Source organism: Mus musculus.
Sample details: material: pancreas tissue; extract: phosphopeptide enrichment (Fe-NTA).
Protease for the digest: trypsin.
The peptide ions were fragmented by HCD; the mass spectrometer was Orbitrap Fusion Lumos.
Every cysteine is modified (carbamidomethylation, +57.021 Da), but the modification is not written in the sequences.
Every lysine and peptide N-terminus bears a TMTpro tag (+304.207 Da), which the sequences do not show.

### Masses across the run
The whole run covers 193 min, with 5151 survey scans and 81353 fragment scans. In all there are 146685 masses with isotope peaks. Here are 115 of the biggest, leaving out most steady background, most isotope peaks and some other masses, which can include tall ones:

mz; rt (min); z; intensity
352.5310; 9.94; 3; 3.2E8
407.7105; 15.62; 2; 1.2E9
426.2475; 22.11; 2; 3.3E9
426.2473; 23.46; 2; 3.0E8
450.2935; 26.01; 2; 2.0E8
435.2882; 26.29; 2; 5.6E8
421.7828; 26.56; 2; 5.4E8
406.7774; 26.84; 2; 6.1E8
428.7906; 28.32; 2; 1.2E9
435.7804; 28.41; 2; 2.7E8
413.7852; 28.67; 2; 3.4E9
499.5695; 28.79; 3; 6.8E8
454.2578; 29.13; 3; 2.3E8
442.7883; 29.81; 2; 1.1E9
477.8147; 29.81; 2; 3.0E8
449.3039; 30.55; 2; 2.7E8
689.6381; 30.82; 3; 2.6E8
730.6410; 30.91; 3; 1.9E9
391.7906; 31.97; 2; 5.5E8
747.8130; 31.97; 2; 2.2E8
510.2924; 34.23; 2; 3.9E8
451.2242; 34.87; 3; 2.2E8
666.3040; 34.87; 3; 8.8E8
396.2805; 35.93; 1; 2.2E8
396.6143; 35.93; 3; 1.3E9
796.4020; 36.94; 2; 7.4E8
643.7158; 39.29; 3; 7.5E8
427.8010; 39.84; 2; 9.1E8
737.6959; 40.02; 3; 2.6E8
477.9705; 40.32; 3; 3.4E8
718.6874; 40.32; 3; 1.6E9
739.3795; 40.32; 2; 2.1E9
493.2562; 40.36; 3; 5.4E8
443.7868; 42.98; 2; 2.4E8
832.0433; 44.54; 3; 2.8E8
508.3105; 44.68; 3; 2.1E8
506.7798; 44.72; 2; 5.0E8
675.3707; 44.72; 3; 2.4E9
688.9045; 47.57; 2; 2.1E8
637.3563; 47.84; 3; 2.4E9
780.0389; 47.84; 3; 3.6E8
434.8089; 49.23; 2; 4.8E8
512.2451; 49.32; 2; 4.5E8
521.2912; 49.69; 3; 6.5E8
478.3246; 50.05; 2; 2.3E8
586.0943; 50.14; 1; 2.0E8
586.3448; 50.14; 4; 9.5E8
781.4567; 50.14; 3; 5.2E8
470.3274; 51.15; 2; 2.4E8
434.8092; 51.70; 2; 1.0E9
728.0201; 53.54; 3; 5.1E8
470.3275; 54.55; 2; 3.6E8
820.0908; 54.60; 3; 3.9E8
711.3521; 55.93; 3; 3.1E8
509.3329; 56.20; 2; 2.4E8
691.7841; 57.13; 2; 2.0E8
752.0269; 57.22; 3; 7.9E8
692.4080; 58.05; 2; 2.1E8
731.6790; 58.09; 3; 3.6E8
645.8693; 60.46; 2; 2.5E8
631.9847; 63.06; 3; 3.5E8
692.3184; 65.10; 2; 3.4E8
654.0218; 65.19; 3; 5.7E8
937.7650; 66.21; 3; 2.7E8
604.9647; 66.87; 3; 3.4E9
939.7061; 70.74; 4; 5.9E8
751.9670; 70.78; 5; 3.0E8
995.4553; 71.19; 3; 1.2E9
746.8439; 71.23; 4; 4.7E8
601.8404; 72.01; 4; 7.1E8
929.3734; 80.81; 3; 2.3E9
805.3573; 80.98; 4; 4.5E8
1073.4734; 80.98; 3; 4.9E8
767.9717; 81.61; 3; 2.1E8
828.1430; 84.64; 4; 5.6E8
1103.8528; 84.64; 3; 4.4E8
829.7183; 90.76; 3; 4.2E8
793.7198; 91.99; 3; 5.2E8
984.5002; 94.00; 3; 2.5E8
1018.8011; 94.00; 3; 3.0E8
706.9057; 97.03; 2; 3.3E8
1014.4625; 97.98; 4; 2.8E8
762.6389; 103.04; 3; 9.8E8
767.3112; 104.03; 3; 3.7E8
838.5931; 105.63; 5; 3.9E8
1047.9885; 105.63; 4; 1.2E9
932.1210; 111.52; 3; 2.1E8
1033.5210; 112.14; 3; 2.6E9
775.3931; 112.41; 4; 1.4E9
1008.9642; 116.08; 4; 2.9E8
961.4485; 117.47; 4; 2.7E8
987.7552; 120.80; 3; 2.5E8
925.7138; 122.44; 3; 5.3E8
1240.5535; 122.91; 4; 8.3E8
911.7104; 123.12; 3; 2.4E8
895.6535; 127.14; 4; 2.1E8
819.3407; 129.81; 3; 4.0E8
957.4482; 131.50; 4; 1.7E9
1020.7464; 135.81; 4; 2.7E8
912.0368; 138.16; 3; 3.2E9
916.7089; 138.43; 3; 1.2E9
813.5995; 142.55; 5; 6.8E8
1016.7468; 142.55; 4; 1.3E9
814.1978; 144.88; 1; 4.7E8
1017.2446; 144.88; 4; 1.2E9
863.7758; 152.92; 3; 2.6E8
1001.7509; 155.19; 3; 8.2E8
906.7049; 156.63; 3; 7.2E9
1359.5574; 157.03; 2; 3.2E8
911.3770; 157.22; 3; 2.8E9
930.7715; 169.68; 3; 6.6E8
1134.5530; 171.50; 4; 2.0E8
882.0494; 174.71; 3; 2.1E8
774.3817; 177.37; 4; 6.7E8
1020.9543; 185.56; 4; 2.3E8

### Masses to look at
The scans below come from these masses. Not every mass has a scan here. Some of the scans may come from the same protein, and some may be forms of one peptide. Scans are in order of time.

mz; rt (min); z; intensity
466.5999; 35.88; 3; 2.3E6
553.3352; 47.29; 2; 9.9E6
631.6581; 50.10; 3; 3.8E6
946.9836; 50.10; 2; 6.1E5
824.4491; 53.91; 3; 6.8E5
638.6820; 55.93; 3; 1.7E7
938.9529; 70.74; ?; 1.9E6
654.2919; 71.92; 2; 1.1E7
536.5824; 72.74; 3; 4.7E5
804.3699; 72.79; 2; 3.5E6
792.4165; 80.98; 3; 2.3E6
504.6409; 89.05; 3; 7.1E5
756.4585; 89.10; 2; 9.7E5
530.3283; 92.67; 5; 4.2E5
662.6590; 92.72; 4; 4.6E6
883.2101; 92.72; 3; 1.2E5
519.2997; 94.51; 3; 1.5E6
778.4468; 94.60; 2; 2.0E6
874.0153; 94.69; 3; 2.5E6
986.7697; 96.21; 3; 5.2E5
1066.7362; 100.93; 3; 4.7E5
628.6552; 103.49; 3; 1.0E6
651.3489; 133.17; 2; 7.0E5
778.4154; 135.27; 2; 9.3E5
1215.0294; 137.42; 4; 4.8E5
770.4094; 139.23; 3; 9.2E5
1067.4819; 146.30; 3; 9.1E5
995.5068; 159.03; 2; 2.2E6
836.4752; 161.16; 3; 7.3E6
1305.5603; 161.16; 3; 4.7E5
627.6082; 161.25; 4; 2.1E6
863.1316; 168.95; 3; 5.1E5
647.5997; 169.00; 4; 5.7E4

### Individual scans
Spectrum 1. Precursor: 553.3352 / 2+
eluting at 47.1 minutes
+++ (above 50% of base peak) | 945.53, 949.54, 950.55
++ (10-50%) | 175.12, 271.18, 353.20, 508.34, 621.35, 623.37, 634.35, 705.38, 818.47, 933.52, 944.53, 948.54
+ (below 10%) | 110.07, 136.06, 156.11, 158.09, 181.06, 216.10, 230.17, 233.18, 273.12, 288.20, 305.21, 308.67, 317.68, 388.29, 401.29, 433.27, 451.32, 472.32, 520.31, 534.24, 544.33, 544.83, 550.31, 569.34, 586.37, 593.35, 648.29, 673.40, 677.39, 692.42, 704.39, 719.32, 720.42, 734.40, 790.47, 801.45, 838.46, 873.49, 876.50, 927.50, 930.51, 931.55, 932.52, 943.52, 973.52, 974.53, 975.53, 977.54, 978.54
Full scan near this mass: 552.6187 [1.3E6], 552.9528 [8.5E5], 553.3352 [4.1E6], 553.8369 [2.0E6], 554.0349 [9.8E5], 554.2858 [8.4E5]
Likeliest peptide: QSNAILR [very strong, 99%]
Source protein: Glutathione S-transferase Mu 2 (Gstm2, P15626) (or a close relative)
Annotated peaks:
y1-NH3: 158.09
y1: 175.12
y2-NH3: 271.18
int SNA: 273.12
y2: 288.20
intact tag: 305.21
y3: 401.29
b1: 433.27
y4: 472.32
b2: 520.31
parent-H2O++: 544.33
parent-NH3++: 544.83
y5-NH3: 569.34
y5: 586.37
b3: 634.35
y6: 673.40
a4: 677.39
b4: 705.38
a5: 790.47
b5: 818.47
b6: 931.55

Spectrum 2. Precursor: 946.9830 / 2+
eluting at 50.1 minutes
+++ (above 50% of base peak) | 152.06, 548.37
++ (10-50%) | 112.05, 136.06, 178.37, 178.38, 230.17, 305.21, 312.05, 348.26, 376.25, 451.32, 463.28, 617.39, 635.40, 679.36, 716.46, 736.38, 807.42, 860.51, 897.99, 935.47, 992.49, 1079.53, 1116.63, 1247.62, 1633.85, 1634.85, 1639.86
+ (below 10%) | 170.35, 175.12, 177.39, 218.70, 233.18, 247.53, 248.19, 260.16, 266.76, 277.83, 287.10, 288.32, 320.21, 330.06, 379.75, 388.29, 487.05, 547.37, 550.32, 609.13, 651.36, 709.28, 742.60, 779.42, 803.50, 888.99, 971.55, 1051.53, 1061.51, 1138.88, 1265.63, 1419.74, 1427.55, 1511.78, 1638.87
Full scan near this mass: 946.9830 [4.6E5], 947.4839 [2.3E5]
Likeliest peptide: ASSEGAQGSVS(ph)PK [very strong, 98%]
Source protein: LIM domain-binding protein 3 (Ldb3, Q9JKS4)
Annotated peaks:
intact tag: 305.21
a1: 348.26
b1: 376.25
y1: 451.32
b2: 463.28
y2: 548.37
b3: 550.32
y3-H3PO4: 617.39
a4: 651.36
b4: 679.36
y4-H3PO4: 716.46
b5: 736.38
a6: 779.42
y5-H3PO4: 803.50
b6: 807.42
y6-H3PO4: 860.51
parent-H3PO4++: 897.99
b7: 935.47
b8: 992.49
a9: 1051.53
b9-H2O: 1061.51
b9: 1079.53
y9-H3PO4: 1116.63
b11-H3PO4: 1247.62
y12-H3PO4: 1419.74

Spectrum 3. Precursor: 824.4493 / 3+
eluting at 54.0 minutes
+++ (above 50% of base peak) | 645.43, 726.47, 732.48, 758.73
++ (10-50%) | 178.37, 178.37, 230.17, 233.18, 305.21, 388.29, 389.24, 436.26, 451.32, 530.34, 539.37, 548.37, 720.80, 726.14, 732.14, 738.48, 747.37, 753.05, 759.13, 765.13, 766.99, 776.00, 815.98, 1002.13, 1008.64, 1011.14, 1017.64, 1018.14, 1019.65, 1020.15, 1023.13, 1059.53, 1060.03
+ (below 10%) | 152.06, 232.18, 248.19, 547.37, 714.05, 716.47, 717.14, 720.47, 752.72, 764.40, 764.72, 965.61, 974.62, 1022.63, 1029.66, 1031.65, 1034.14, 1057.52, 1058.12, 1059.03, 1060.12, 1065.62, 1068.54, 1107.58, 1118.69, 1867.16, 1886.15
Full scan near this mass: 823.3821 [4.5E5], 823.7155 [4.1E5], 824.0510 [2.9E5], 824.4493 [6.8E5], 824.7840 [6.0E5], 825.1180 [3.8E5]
Likeliest peptide: S(ph)RS(ph)KS(ph)KPPK [strong, 85%]; else something unlisted [very weak, 15%]
Source protein: RNA-binding protein with serine-rich domain 1 (Rnps1, Q99M28)
Annotated peaks:
intact tag: 305.21
y1: 451.32
b2-H3PO4: 530.34
y4++: 539.37
y2: 548.37
y3: 645.43

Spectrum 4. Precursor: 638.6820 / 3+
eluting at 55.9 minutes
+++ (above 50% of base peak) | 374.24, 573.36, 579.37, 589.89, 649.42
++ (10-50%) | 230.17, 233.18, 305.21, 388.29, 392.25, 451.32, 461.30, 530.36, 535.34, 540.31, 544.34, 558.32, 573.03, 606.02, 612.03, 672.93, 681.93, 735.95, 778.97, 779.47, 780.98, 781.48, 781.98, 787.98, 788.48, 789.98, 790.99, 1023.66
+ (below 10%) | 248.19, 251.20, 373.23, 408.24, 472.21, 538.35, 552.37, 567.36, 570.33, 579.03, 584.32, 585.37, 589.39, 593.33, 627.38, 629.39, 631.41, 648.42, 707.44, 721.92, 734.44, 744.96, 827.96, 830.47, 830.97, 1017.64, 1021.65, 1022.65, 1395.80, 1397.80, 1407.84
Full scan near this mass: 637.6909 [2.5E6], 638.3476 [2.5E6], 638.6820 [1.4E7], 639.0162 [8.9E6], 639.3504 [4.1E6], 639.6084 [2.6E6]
Likeliest peptide: S(ph)PS(ph)PKPTK [very strong, 99%]
Source protein: RNA-binding protein with serine-rich domain 1 (Rnps1, Q99M28)
Annotated peaks:
intact tag: 305.21
y1: 451.32
b1: 472.21
y2-NH3: 535.34
y2: 552.37
b5-H3PO4++: 584.32
y5++: 589.89
parent-H3PO4+++: 606.02
y3-H2O: 631.41
y3: 649.42
y7-H3PO4++: 672.93
y7++: 721.92

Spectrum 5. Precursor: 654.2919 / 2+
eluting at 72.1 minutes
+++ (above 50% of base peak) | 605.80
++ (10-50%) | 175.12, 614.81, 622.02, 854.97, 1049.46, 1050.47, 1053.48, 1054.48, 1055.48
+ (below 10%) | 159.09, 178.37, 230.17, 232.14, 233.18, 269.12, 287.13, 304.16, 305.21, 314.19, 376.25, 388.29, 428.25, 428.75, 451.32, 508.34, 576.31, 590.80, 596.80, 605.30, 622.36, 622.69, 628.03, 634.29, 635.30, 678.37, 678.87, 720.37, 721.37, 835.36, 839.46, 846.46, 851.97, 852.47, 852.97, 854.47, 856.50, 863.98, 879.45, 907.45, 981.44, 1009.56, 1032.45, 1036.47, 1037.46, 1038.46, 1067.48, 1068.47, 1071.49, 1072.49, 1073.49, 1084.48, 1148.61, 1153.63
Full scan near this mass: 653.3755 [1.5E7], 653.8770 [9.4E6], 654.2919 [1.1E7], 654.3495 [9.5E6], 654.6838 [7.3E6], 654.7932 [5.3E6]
Likeliest peptide: AMS(ph)GSWER [strong, 90%]
Source protein: Reticulophagy regulator 3 (Retreg3, Q9CQV4)
Annotated peaks:
immonium W: 159.09
y1: 175.12
y2-NH3: 287.13
y2: 304.16
intact tag: 305.21
b1: 376.25
b3-H3PO4: 576.31
parent-H3PO4++: 605.30
y5: 634.29
b5-H3PO4: 720.37

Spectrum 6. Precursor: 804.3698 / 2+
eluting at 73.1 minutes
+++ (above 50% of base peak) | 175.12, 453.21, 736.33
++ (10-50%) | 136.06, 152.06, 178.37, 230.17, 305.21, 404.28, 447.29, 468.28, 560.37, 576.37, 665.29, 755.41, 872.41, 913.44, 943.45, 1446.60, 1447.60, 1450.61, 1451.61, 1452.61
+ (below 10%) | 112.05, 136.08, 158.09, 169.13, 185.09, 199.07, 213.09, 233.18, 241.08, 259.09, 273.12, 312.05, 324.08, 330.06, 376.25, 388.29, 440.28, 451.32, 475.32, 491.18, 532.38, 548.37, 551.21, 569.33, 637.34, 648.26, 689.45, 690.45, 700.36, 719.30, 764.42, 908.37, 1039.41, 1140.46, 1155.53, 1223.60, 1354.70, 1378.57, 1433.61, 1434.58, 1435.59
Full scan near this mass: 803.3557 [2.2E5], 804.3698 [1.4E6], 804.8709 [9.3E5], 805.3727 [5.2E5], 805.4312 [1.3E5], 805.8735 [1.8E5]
Likeliest peptide: YTMGDAPDYDR [very strong, 99%]
Source protein: Glutathione S-transferase Mu 2 (Gstm2, P15626) (or a close relative)
Annotated peaks:
immonium Y: 136.08
y1-NH3: 158.09
y1: 175.12
int PD-CO: 185.09
int PD: 213.09
y2-NH3: 273.12
intact tag: 305.21
a1: 440.28
y3: 453.21
b1: 468.28
int PDYD: 491.18
y4-NH3: 551.21
b2: 569.33
y5-NH3: 648.26
y5: 665.29
b3: 700.36
y6-NH3: 719.30
y6: 736.33
b5: 872.41
y8: 908.37
b6: 943.45
y9: 1039.41
y10: 1140.46
b8: 1155.53

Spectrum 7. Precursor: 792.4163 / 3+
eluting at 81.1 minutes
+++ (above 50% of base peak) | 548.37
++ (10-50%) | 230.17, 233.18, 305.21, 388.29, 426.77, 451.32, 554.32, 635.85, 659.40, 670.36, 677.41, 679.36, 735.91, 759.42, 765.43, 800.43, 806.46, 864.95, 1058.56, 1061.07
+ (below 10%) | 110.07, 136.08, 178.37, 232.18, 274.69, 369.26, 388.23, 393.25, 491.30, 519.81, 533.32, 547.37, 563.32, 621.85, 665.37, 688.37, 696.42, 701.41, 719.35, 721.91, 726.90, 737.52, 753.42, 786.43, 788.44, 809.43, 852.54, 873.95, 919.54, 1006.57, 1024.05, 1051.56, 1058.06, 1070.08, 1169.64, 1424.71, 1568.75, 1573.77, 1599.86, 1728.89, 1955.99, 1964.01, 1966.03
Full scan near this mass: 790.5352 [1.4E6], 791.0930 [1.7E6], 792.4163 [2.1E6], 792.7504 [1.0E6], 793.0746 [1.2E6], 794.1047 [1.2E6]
Likeliest peptide: unassigned

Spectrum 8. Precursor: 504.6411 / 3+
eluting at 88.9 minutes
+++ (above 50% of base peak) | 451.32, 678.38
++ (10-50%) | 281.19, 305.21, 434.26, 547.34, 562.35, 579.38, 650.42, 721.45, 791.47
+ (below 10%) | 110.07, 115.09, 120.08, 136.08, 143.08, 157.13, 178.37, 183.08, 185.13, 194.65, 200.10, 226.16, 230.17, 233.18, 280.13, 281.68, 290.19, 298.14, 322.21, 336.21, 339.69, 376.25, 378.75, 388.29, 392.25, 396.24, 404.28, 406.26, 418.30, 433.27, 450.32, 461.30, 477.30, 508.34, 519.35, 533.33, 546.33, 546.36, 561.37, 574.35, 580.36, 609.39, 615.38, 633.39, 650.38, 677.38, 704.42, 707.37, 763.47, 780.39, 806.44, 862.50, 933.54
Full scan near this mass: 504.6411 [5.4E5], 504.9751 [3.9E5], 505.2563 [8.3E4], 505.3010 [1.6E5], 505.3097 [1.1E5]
Likeliest peptide: EIMIAAQK [very strong, 99%]
Source protein: Cytochrome c oxidase subunit 5B, mitochondrial (Cox5b, P19536)
Annotated peaks:
int AA-CO: 115.09
int AA: 143.08
int IA-CO: 157.13
int IA: 185.13
int AQ: 200.10
y1++: 226.16
y2-NH3++: 281.68
y2++: 290.19
intact tag: 305.21
a1: 406.26
b1: 434.26
y1: 451.32
a2: 519.35
b2: 547.34
y2-H2O: 561.37
y2-NH3: 562.35
y2: 579.38
y3-NH3: 633.39
a3: 650.38
y3: 650.42
b3: 678.38
y4-NH3: 704.42
y4: 721.45
a4: 763.47
b4: 791.47
b5: 862.50
b6: 933.54

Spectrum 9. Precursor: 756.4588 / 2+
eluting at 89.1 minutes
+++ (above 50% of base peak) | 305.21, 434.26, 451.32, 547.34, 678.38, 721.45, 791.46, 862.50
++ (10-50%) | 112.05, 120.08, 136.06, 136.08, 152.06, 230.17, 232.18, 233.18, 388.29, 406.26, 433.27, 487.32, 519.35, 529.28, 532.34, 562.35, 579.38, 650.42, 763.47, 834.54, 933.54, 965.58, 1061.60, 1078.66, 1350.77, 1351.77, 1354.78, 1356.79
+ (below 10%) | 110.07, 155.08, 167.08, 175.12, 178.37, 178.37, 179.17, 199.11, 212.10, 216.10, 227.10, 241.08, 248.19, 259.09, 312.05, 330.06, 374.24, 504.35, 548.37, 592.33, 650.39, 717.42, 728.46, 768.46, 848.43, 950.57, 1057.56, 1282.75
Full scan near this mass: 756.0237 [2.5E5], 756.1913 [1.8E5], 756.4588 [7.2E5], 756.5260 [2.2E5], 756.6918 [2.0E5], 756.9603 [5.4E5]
Same neutral mass as scan 8, in a different charge state and at about the same time. The peaks in common include that scan's b3, b4, b5, b6, y1, y2, y3 and y4.
Likeliest peptide: EIMIAAQK [very strong, 99%]
Source protein: Cytochrome c oxidase subunit 5B, mitochondrial (Cox5b, P19536)
Annotated peaks:
intact tag: 305.21
a1: 406.26
b1: 434.26
y1: 451.32
a2: 519.35
b2: 547.34
y2-NH3: 562.35
y2: 579.38
a3: 650.39
y3: 650.42
b3: 678.38
y4: 721.45
a4: 763.47
b4: 791.46
y5: 834.54
b5: 862.50
b6: 933.54
y6: 965.58
b7: 1061.60
y7: 1078.66

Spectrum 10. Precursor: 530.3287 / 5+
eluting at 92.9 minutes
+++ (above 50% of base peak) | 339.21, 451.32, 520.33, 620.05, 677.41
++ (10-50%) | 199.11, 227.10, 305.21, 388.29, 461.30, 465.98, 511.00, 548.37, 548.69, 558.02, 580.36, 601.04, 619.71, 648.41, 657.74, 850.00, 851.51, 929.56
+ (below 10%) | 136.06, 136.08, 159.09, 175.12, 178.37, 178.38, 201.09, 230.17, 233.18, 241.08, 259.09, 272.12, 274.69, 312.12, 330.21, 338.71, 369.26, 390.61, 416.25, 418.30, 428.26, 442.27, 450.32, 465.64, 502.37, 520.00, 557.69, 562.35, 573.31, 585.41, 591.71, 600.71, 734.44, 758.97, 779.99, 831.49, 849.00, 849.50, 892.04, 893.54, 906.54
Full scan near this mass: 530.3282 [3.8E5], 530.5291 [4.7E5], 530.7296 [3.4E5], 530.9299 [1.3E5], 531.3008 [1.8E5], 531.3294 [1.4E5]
Likeliest peptide: KKPEYLEGLPEK [very strong, 99%]
Source protein: Glutathione S-transferase Mu 2 (Gstm2, P15626)
Annotated peaks:
immonium Y: 136.08
int PE-CO: 199.11
int PE: 227.10
intact tag: 305.21
y3-H2O++: 330.21
y3++: 339.21
b1++: 369.26
b2+++: 390.61
y1: 451.32
b4+++: 465.98
b5+++: 520.33
b6+++: 558.02
y2-H2O: 562.35
y2: 580.36
b2++: 585.41
b7+++: 601.04
b8+++: 620.05
b9+++: 657.74
y3: 677.41
b5++: 779.99
b7-H2O++: 892.04
b8++: 929.56

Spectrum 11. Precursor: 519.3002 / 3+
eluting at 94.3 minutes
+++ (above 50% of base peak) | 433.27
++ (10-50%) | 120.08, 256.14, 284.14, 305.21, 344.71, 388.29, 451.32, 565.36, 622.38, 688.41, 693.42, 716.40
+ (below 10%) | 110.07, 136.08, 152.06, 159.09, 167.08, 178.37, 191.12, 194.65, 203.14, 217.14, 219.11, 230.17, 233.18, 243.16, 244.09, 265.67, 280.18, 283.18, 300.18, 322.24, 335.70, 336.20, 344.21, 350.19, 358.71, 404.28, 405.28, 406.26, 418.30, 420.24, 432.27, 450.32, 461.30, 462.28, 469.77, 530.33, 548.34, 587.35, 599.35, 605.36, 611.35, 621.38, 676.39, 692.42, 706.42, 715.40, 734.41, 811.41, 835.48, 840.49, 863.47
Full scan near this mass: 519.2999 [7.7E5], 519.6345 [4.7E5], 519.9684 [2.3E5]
Likeliest peptide: QPWFAGNK [very strong, 99%]
Source protein: Glutathione S-transferase Mu 2 (Gstm2, P15626)
Annotated peaks:
immonium F: 120.08
immonium W: 159.09
int FA-CO: 191.12
int FA: 219.11
int PW-CO: 256.14
y2++: 283.18
int PW: 284.14
intact tag: 305.21
a1: 405.28
b1: 433.27
y1: 451.32
b2: 530.33
y2-NH3: 548.34
y2: 565.36
y3-NH3: 605.36
y3: 622.38
y4-NH3: 676.39
a3: 688.41
y4: 693.42
b3: 716.40
a4: 835.48
y5: 840.49
b4: 863.47

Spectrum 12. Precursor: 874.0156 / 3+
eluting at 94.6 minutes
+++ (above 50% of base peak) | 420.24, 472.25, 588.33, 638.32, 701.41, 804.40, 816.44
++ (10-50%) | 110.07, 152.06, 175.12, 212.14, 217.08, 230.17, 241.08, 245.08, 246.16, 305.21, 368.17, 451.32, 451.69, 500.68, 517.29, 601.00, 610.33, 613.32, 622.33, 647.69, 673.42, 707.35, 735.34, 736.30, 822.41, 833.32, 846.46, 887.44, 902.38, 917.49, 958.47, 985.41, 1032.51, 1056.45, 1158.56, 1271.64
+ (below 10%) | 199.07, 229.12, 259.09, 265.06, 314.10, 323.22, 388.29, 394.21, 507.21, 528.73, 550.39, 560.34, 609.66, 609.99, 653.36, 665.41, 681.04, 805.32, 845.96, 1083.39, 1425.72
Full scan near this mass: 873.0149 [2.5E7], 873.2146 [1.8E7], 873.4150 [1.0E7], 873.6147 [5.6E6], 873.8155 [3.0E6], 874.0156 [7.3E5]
Likeliest peptide: DPALDTNGS(ph)LAT(ph)PS(ph)PS(ph)PEAR [moderate, 80%]; else something unlisted [very weak, 20%]
Source protein: LIM domain-binding protein 3 (Ldb3, Q9JKS4), if the peptide is right
Annotated peaks:
y1: 175.12
int DT-H2O: 199.07
int DT: 217.08
int LD: 229.12
y2: 246.16
int PS(ph): 265.06
intact tag: 305.21
b1: 420.24
y8-H3PO4++: 451.69
y4: 472.25
y8++: 500.68
b2: 517.29
a3: 560.34
b3: 588.33
y6-H3PO4: 638.32
a4: 673.42
b4: 701.41
y6: 736.30
y7-H3PO4: 805.32
b5: 816.44
y8-H3PO4: 902.38
b6: 917.49
y9-H3PO4: 1083.39

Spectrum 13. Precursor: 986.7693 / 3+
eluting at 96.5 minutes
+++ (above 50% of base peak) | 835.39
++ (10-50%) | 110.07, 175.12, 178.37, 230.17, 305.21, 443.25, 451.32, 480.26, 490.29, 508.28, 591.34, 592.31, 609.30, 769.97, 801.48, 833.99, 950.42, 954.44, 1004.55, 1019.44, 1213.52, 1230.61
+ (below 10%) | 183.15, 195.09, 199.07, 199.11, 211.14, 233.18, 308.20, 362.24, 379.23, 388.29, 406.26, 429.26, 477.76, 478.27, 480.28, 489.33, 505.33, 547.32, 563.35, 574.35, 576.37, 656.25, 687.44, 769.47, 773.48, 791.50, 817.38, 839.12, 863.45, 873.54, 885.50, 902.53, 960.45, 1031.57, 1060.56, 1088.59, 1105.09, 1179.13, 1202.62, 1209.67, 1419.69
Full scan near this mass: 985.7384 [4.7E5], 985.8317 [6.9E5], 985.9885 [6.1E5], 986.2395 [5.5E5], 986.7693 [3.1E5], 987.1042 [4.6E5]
Likeliest peptide: GQTPLTEGSEDLDGHS(ph)DPEESFAR [very strong, 99%]
Source protein: Reticulophagy regulator 3 (Retreg3, Q9CQV4)
Annotated peaks:
immonium H: 110.07
y1: 175.12
int PL-CO: 183.15
int GH: 195.09
int TP: 199.11
int PL: 211.14
intact tag: 305.21
b1: 362.24
y4: 480.26
b2: 490.29
a3: 563.35
b3: 591.34
y5: 609.30
y11++: 656.25
a5: 773.48
b5: 801.48
y7-H2O: 817.38
y7: 835.39
b6-NH3: 885.50
b6: 902.53
y8: 950.42
y9-H3PO4: 1019.44
b7: 1031.57
b8: 1088.59
y11-H3PO4: 1213.52
b11: 1419.69

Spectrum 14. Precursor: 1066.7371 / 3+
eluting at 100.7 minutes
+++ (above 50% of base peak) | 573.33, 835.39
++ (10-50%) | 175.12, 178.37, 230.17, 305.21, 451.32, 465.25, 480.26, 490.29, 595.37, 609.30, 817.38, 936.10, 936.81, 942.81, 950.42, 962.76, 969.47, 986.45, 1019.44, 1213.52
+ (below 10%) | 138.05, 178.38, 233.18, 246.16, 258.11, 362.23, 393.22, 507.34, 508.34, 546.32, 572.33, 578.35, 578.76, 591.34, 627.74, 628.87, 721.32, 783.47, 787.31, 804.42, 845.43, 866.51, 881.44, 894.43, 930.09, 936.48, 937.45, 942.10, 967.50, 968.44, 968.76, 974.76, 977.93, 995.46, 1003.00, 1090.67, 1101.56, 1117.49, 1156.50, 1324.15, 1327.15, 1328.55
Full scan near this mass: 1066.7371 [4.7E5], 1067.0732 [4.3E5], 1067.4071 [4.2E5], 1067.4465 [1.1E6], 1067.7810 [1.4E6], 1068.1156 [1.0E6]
Against scan 13, the neutral mass is about 239.90 Da heavier. Shared peaks include scan 13's b1, b2, y1, y4, y5, y7 and y8.
Likeliest peptide: GQT(ph)PLT(ph)EGS(ph)EDLDGHS(ph)DPEESFAR [strong, 90%]
Source protein: Reticulophagy regulator 3 (Retreg3, Q9CQV4)
Annotated peaks:
y1: 175.12
y2: 246.16
intact tag: 305.21
b1: 362.23
y3: 393.22
y4: 480.26
b2: 490.29
b3-H3PO4: 573.33
y10-H3PO4++: 578.76
y5: 609.30
y10++: 627.74
y6-NH3: 721.32
b5-H3PO4: 783.47
y7-H2O: 817.38
y7: 835.39
b5: 881.44
y8: 950.42
y9-H3PO4: 1019.44
y10-H3PO4: 1156.50
y11-H3PO4: 1213.52
y12-H3PO4: 1328.55

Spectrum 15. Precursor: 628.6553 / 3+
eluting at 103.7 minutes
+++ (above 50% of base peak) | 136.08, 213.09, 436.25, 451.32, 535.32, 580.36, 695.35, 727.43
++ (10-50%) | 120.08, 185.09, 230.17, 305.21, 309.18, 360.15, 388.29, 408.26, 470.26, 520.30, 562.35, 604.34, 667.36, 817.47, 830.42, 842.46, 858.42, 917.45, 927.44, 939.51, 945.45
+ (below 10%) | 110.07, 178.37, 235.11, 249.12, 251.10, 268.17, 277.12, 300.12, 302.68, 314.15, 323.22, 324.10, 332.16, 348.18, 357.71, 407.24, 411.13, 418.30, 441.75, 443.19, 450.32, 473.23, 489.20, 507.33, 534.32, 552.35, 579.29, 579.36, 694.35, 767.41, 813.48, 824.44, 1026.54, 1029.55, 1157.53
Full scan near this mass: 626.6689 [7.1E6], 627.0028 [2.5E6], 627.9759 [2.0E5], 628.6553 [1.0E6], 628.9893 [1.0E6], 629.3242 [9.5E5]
Likeliest peptide: MVCYSPDFEK [very strong, 99%]
Source protein: Glutathione S-transferase Mu 2 (Gstm2, P15626)
Annotated peaks:
immonium F: 120.08
immonium Y: 136.08
int SP: 185.09
int PD: 213.09
int FE-CO: 249.12
int YS: 251.10
int FE: 277.12
int SPD: 300.12
intact tag: 305.21
int CY: 324.10
int PDF: 360.15
a1: 408.26
int CYS: 411.13
b1: 436.25
y1: 451.32
y5++: 470.26
int PDFE: 489.20
a2: 507.33
b2: 535.32
y2-H2O: 562.35
y2: 580.36
a3: 667.36
b3: 695.35
y3: 727.43
y4-H2O: 824.44
a4: 830.42
y4: 842.46
b4: 858.42
a5: 917.45
b5-H2O: 927.44
y5: 939.51
b5: 945.45
y6: 1026.54
b7: 1157.53

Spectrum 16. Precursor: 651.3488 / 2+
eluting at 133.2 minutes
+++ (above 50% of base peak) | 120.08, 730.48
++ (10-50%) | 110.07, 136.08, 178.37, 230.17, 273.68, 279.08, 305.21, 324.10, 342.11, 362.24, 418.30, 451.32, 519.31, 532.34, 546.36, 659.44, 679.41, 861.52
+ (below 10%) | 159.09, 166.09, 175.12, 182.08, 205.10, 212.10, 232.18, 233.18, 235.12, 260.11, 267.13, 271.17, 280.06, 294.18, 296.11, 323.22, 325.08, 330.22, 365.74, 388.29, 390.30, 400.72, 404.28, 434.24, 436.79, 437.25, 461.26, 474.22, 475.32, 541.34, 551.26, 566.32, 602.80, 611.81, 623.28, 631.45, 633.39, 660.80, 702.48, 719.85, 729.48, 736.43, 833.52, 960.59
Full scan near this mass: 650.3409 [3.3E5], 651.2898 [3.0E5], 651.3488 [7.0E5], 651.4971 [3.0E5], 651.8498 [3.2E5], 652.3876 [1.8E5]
Likeliest peptide: IQLAMVCY [very strong, 99%]
Source protein: Glutathione S-transferase Mu 2 (Gstm2, P15626)
Annotated peaks:
immonium Y: 136.08
y1: 182.08
intact tag: 305.21
y2-H2O: 324.10
y2: 342.11
a1: 390.30
b1: 418.30
b2: 546.36
a3: 631.45
b3: 659.44
a4: 702.48
b4: 730.48
a5: 833.52
b5: 861.52
b6: 960.59

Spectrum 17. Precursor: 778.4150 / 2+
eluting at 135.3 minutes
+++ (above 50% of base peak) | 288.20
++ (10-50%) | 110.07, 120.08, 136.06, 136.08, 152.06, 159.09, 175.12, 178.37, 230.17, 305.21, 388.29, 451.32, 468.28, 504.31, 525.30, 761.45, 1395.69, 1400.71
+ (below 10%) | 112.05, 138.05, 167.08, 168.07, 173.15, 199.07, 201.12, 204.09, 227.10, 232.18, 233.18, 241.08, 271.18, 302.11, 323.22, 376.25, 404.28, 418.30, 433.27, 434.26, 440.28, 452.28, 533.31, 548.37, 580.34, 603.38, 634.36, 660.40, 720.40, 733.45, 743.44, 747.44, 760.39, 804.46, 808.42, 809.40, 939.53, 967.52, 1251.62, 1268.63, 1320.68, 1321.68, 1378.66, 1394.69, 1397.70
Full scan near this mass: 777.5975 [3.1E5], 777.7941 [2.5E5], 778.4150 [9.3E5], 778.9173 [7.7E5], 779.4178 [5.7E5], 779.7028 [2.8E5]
Likeliest peptide: PMTLGYWDIR [very strong, 99%]
Source protein: Glutathione S-transferase Mu 2 (Gstm2, P15626) (or a close relative)
Annotated peaks:
immonium Y: 136.08
immonium W: 159.09
y1: 175.12
y2-NH3: 271.18
y2: 288.20
intact tag: 305.21
b2: 533.31
b3: 634.36
b4: 747.44
b5: 804.46
y6: 809.40
a6: 939.53
b6: 967.52
b8: 1268.63

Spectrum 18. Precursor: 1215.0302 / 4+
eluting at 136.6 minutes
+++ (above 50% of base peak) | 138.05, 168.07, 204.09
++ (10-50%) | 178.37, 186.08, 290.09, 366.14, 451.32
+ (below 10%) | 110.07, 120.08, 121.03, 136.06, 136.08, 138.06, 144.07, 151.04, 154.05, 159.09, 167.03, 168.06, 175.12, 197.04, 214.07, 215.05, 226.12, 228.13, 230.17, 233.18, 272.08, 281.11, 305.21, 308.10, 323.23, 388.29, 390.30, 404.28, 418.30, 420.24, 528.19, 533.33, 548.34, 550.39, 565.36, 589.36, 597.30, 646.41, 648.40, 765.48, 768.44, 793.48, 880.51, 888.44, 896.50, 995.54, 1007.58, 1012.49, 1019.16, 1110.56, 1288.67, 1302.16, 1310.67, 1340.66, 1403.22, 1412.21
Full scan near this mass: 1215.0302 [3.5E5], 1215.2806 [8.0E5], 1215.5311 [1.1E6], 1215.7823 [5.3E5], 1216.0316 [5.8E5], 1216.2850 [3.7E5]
Likeliest peptide: DLLFSDDTECLSNLQN(HexNAc4Hex5NeuGc2)K [strong, 90%]
Source protein: Inhibitor of carbonic anhydrase (Inhca, Q9DBD0)
Annotated peaks:
immonium F: 120.08
ox HexNAc fragment: 138.05
ox HexNAc fragment: 144.07
ox HexNAc-2H2O: 168.07
ox HexNAc-H2O: 186.08
ox HexNAc: 204.09
int NL: 228.13
ox NeuGc-H2O: 290.09
intact tag: 305.21
ox NeuGc: 308.10
ox HexHexNAc: 366.14
b1: 420.24
y1: 451.32
ox Hex2HexNAc: 528.19
b2: 533.33
y2-NH3: 548.34
y2: 565.36
b3: 646.41
a4: 765.48
b4: 793.48
b5: 880.51
b6: 995.54
y6: 1007.58
b7: 1110.56
Y0++: 1310.67
b9: 1340.66
Y1++: 1412.21

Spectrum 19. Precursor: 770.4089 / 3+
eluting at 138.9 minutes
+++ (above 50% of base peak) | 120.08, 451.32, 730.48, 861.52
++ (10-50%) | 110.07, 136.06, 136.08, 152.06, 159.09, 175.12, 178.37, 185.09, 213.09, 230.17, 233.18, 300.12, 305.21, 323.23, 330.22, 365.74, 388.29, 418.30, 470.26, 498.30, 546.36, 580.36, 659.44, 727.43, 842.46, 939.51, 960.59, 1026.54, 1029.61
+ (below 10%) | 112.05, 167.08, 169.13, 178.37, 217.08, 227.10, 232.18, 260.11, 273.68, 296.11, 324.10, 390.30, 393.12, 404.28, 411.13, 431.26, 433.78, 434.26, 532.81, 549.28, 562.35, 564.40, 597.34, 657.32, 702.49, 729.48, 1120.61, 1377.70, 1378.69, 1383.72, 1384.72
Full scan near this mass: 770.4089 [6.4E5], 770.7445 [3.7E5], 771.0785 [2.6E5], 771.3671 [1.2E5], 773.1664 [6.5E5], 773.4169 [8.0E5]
Compared with scan 15, this peptide measures about 425.26 Da heavier. Shared peaks include scan 15's y1, y2, y3, y4, y5, y5++ and y6. Shifted by that mass: that scan's b1 to 861.52 (b5 here), b2 to 960.59 (b6 here), b3 to 1120.61 (b7 here).
Likeliest peptide: IQLAMVCYSPDFEK [very strong, 99%]
Source protein: Glutathione S-transferase Mu 2 (Gstm2, P15626)
Annotated peaks:
immonium F: 120.08
immonium Y: 136.08
int SP-H2O: 167.08
int SP: 185.09
int PD: 213.09
int VC: 260.11
int CY-CO: 296.11
int SPD: 300.12
intact tag: 305.21
int CY: 324.10
a1: 390.30
int CYS-H2O: 393.12
int CYS: 411.13
b1: 418.30
y1: 451.32
y5++: 470.26
b2: 546.36
y2-H2O: 562.35
y2: 580.36
b3: 659.44
y3: 727.43
b4: 730.48
y4: 842.46
b5: 861.52
y5: 939.51
b6: 960.59
y6: 1026.54
b7: 1120.61

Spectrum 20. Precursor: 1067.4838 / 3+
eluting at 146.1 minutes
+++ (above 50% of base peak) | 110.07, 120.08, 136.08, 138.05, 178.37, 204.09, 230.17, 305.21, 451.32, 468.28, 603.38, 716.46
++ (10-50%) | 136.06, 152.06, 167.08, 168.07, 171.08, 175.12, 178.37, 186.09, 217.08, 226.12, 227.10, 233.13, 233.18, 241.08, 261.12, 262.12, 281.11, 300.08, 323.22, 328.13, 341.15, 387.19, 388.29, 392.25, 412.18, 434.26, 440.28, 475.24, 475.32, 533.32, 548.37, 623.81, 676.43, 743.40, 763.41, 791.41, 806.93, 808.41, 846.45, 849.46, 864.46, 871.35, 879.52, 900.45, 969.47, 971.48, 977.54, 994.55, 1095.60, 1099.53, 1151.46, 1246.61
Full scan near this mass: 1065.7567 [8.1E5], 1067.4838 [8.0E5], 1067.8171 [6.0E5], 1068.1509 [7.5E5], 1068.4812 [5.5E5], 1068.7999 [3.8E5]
Likeliest peptide: GIQLYDTPY(ph)EPEGQSVDSDSESTVSL [very weak, 25%]; else GIQLYDTPYEPEGQSVDSDS(ph)ESTVSL [very weak, 5%]; else GIQLYDTPYEPEGQSVDSDSES(ph)TVSL [very weak, 5%]; else GIQLYDTPYEPEGQSVDS(ph)DSESTVSL [very weak, 5%]; else something unlisted [weak, 60%]
Same sequence; the site is what is uncertain.
Source protein: SH2 domain-containing adapter protein B (Shb, Q6PD21), if the peptide is right
Annotated peaks for the first candidate:
immonium Y: 136.08
intact tag: 305.21
b2: 475.32
b3: 603.38
b4: 716.46
b5: 879.52
b6: 994.55
b7: 1095.60

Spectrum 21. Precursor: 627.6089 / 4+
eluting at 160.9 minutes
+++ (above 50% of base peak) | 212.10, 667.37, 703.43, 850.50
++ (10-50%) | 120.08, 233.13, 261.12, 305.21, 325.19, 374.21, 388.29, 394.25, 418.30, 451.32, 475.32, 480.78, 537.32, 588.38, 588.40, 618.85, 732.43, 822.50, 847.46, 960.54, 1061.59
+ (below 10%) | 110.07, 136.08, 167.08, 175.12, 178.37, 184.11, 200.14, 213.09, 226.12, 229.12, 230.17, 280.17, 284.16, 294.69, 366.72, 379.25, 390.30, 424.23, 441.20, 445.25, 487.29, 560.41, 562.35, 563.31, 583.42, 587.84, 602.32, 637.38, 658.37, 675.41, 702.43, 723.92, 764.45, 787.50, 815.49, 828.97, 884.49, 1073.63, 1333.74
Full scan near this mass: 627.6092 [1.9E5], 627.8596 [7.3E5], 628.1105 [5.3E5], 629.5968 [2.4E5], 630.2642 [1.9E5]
Likeliest peptide: LGLDFPNLPYLIDGSHK [very strong, 99%]
Source protein: Glutathione S-transferase Mu 2 (Gstm2, P15626) (or a close relative)
Annotated peaks:
immonium H: 110.07
immonium F: 120.08
immonium Y: 136.08
int PN-CO: 184.11
int PN: 212.10
int LD: 229.12
int PY-CO: 233.13
int PY: 261.12
y2++: 294.69
intact tag: 305.21
int PNL: 325.19
y4++: 366.72
int LPY: 374.21
a1: 390.30
b1: 418.30
y5++: 424.23
y9+++: 445.25
y1: 451.32
b2: 475.32
y6++: 480.78
int LPYL: 487.29
y7++: 537.32
a3: 560.41
y2: 588.38
b3: 588.40
int PYLID: 602.32
y8++: 618.85
y9-H2O++: 658.37
y9++: 667.37
y3: 675.41
b4: 703.43
y10++: 723.92
y4: 732.43
a5: 822.50
y5: 847.46
b5: 850.50
y6: 960.54
b7: 1061.59
y7: 1073.63
y9: 1333.74

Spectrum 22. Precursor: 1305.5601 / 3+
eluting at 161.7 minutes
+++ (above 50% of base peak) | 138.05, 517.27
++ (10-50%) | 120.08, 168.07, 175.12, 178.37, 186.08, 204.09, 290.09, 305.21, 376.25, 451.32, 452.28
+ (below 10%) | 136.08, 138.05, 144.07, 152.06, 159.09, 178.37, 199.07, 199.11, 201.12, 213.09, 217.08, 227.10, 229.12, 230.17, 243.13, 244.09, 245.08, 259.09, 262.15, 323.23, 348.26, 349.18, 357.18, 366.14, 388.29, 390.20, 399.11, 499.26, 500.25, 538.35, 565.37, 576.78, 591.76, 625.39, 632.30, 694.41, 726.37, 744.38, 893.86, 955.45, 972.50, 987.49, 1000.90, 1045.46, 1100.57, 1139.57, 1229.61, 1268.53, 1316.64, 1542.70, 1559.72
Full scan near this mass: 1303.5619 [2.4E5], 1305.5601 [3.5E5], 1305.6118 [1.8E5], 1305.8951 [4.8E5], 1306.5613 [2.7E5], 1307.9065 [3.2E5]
Likeliest peptide: APSS(ph)DLDT(ph)DAEGDDFELLDQSELNQLDPASSR [weak, 55%]; else APS(ph)SDLDT(ph)DAEGDDFELLDQSELNQLDPASSR [very weak, 35%]
Same sequence; the site is what is uncertain.
Source protein: Reticulophagy regulator 3 (Retreg3, Q9CQV4)
Annotated peaks for the first candidate:
immonium F: 120.08
y1: 175.12
int SE-H2O: 199.07
int DL-CO: 201.12
int DP: 213.09
int SE: 217.08
int DL: 229.12
int EL: 243.13
int DQ: 244.09
y2: 262.15
intact tag: 305.21
a1: 348.26
y3: 349.18
int LDQ: 357.18
b1: 376.25
int FEL: 390.20
y5-H2O: 499.26
y5-NH3: 500.25
y5: 517.27
y6: 632.30
b5-H3PO4: 744.38
b6: 955.45
b7-H3PO4: 972.50
y9: 987.49
y10: 1100.57
y11: 1229.61
b9-H3PO4: 1268.53
y12: 1316.64
y14-NH3: 1542.70
y14: 1559.72

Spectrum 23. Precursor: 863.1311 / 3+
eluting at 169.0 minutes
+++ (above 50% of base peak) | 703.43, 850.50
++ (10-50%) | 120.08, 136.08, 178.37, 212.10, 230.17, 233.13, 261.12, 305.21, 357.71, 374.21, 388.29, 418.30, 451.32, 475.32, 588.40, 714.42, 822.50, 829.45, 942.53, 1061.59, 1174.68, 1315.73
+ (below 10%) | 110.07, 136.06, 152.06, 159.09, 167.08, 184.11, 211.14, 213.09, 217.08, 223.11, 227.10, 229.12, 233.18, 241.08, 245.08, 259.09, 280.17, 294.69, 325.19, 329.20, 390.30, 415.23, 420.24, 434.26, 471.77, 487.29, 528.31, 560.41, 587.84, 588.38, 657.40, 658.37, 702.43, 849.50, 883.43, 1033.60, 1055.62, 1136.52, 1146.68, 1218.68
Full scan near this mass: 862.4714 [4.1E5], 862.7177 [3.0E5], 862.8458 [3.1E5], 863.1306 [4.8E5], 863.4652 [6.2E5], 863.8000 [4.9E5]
Compared with scan 21, this peptide measures about 79.96 Da heavier. Recurring here: that scan's b2, b3, b4, b5, b7, y1, y2 and y2++.
Likeliest peptide: LGLDFPNLPYLIDGS(ph)HK [very strong, 99%]
Source protein: Glutathione S-transferase Mu 2 (Gstm2, P15626) (or a close relative)
Annotated peaks:
immonium H: 110.07
immonium F: 120.08
immonium Y: 136.08
int PN-CO: 184.11
int LP: 211.14
int PN: 212.10
int LD: 229.12
int PY-CO: 233.13
int PY: 261.12
y2++: 294.69
intact tag: 305.21
int PNL: 325.19
y3-H3PO4++: 329.20
y4-H3PO4++: 357.71
int LPY: 374.21
a1: 390.30
y5-H3PO4++: 415.23
b1: 418.30
y1: 451.32
y6-H3PO4++: 471.77
b2: 475.32
int LPYL: 487.29
y7-H3PO4++: 528.31
a3: 560.41
y2: 588.38
b3: 588.40
y3-H3PO4: 657.40
y9-H3PO4++: 658.37
b4: 703.43
y4-H3PO4: 714.42
a5: 822.50
y5-H3PO4: 829.45
b5: 850.50
y6-H3PO4: 942.53
a7: 1033.60
y7-H3PO4: 1055.62
b7: 1061.59
a8: 1146.68
b8: 1174.68
y8-H3PO4: 1218.68
y9-H3PO4: 1315.73

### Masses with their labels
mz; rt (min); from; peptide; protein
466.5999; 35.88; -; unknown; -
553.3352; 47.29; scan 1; QSNAILR; Gstm2 (or a close relative)
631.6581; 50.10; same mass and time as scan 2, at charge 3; ASSEGAQGSVS(ph)PK; Ldb3
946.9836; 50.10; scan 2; ASSEGAQGSVS(ph)PK; Ldb3
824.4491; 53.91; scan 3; S(ph)RS(ph)KS(ph)KPPK; Rnps1
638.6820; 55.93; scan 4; S(ph)PS(ph)PKPTK; Rnps1
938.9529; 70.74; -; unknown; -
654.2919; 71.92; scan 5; AMS(ph)GSWER; Retreg3
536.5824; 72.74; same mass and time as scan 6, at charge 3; YTMGDAPDYDR; Gstm2 (or a close relative)
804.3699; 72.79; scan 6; YTMGDAPDYDR; Gstm2 (or a close relative)
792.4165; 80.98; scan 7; unknown; -
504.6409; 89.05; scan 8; EIMIAAQK; Cox5b
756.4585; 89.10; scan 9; EIMIAAQK; Cox5b
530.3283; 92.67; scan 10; KKPEYLEGLPEK; Gstm2
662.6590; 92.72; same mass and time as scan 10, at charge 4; KKPEYLEGLPEK; Gstm2
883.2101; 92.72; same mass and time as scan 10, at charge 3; KKPEYLEGLPEK; Gstm2
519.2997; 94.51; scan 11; QPWFAGNK; Gstm2
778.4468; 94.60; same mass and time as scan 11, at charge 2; QPWFAGNK; Gstm2
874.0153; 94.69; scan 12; DPALDTNGS(ph)LAT(ph)PS(ph)PS(ph)PEAR (uncertain); Ldb3, if the peptide is right
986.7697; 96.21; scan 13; GQTPLTEGSEDLDGHS(ph)DPEESFAR; Retreg3
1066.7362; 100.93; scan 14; GQT(ph)PLT(ph)EGS(ph)EDLDGHS(ph)DPEESFAR; Retreg3
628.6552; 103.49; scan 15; MVCYSPDFEK; Gstm2
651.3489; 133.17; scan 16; IQLAMVCY; Gstm2
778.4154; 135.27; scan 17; PMTLGYWDIR; Gstm2 (or a close relative)
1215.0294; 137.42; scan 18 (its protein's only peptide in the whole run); DLLFSDDTECLSNLQN(HexNAc4Hex5NeuGc2)K; Inhca (rests on one peptide)
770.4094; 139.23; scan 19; IQLAMVCYSPDFEK; Gstm2
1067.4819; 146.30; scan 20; GIQLYDTPY(ph)EPEGQSVDSDSESTVSL (only a guess); Shb, if the peptide is right
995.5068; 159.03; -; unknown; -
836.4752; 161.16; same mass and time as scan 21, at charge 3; LGLDFPNLPYLIDGSHK; Gstm2 (or a close relative)
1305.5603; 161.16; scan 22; APSS(ph)DLDT(ph)DAEGDDFELLDQSELNQLDPASSR (site uncertain); Retreg3
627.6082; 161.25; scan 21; LGLDFPNLPYLIDGSHK; Gstm2 (or a close relative)
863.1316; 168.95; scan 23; LGLDFPNLPYLIDGS(ph)HK; Gstm2 (or a close relative)
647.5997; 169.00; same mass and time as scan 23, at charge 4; LGLDFPNLPYLIDGS(ph)HK; Gstm2 (or a close relative)

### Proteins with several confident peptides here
- Scans 1, 6, 10, 11, 15, 16, 17, 19, 21 and 23: 9 peptides of Glutathione S-transferase Mu 2 (Gstm2, P15626). These scans cover residues 2-11, 33-43, 53-69, 72-78, 109-134 and 145-152 of its 218 residues. 4 of the peptides could also come from a close relative.
- Scans 3 and 4: 2 peptides of RNA-binding protein with serine-rich domain 1 (Rnps1, Q99M28). These scans cover residues 137-145 and 155-162 of its 305 residues.
- Scans 5, 13, 14 and 22: 3 peptides of Reticulophagy regulator 3 (Retreg3, Q9CQV4). These scans cover residues 24-31, 305-328 and 433-464 of its 466 residues.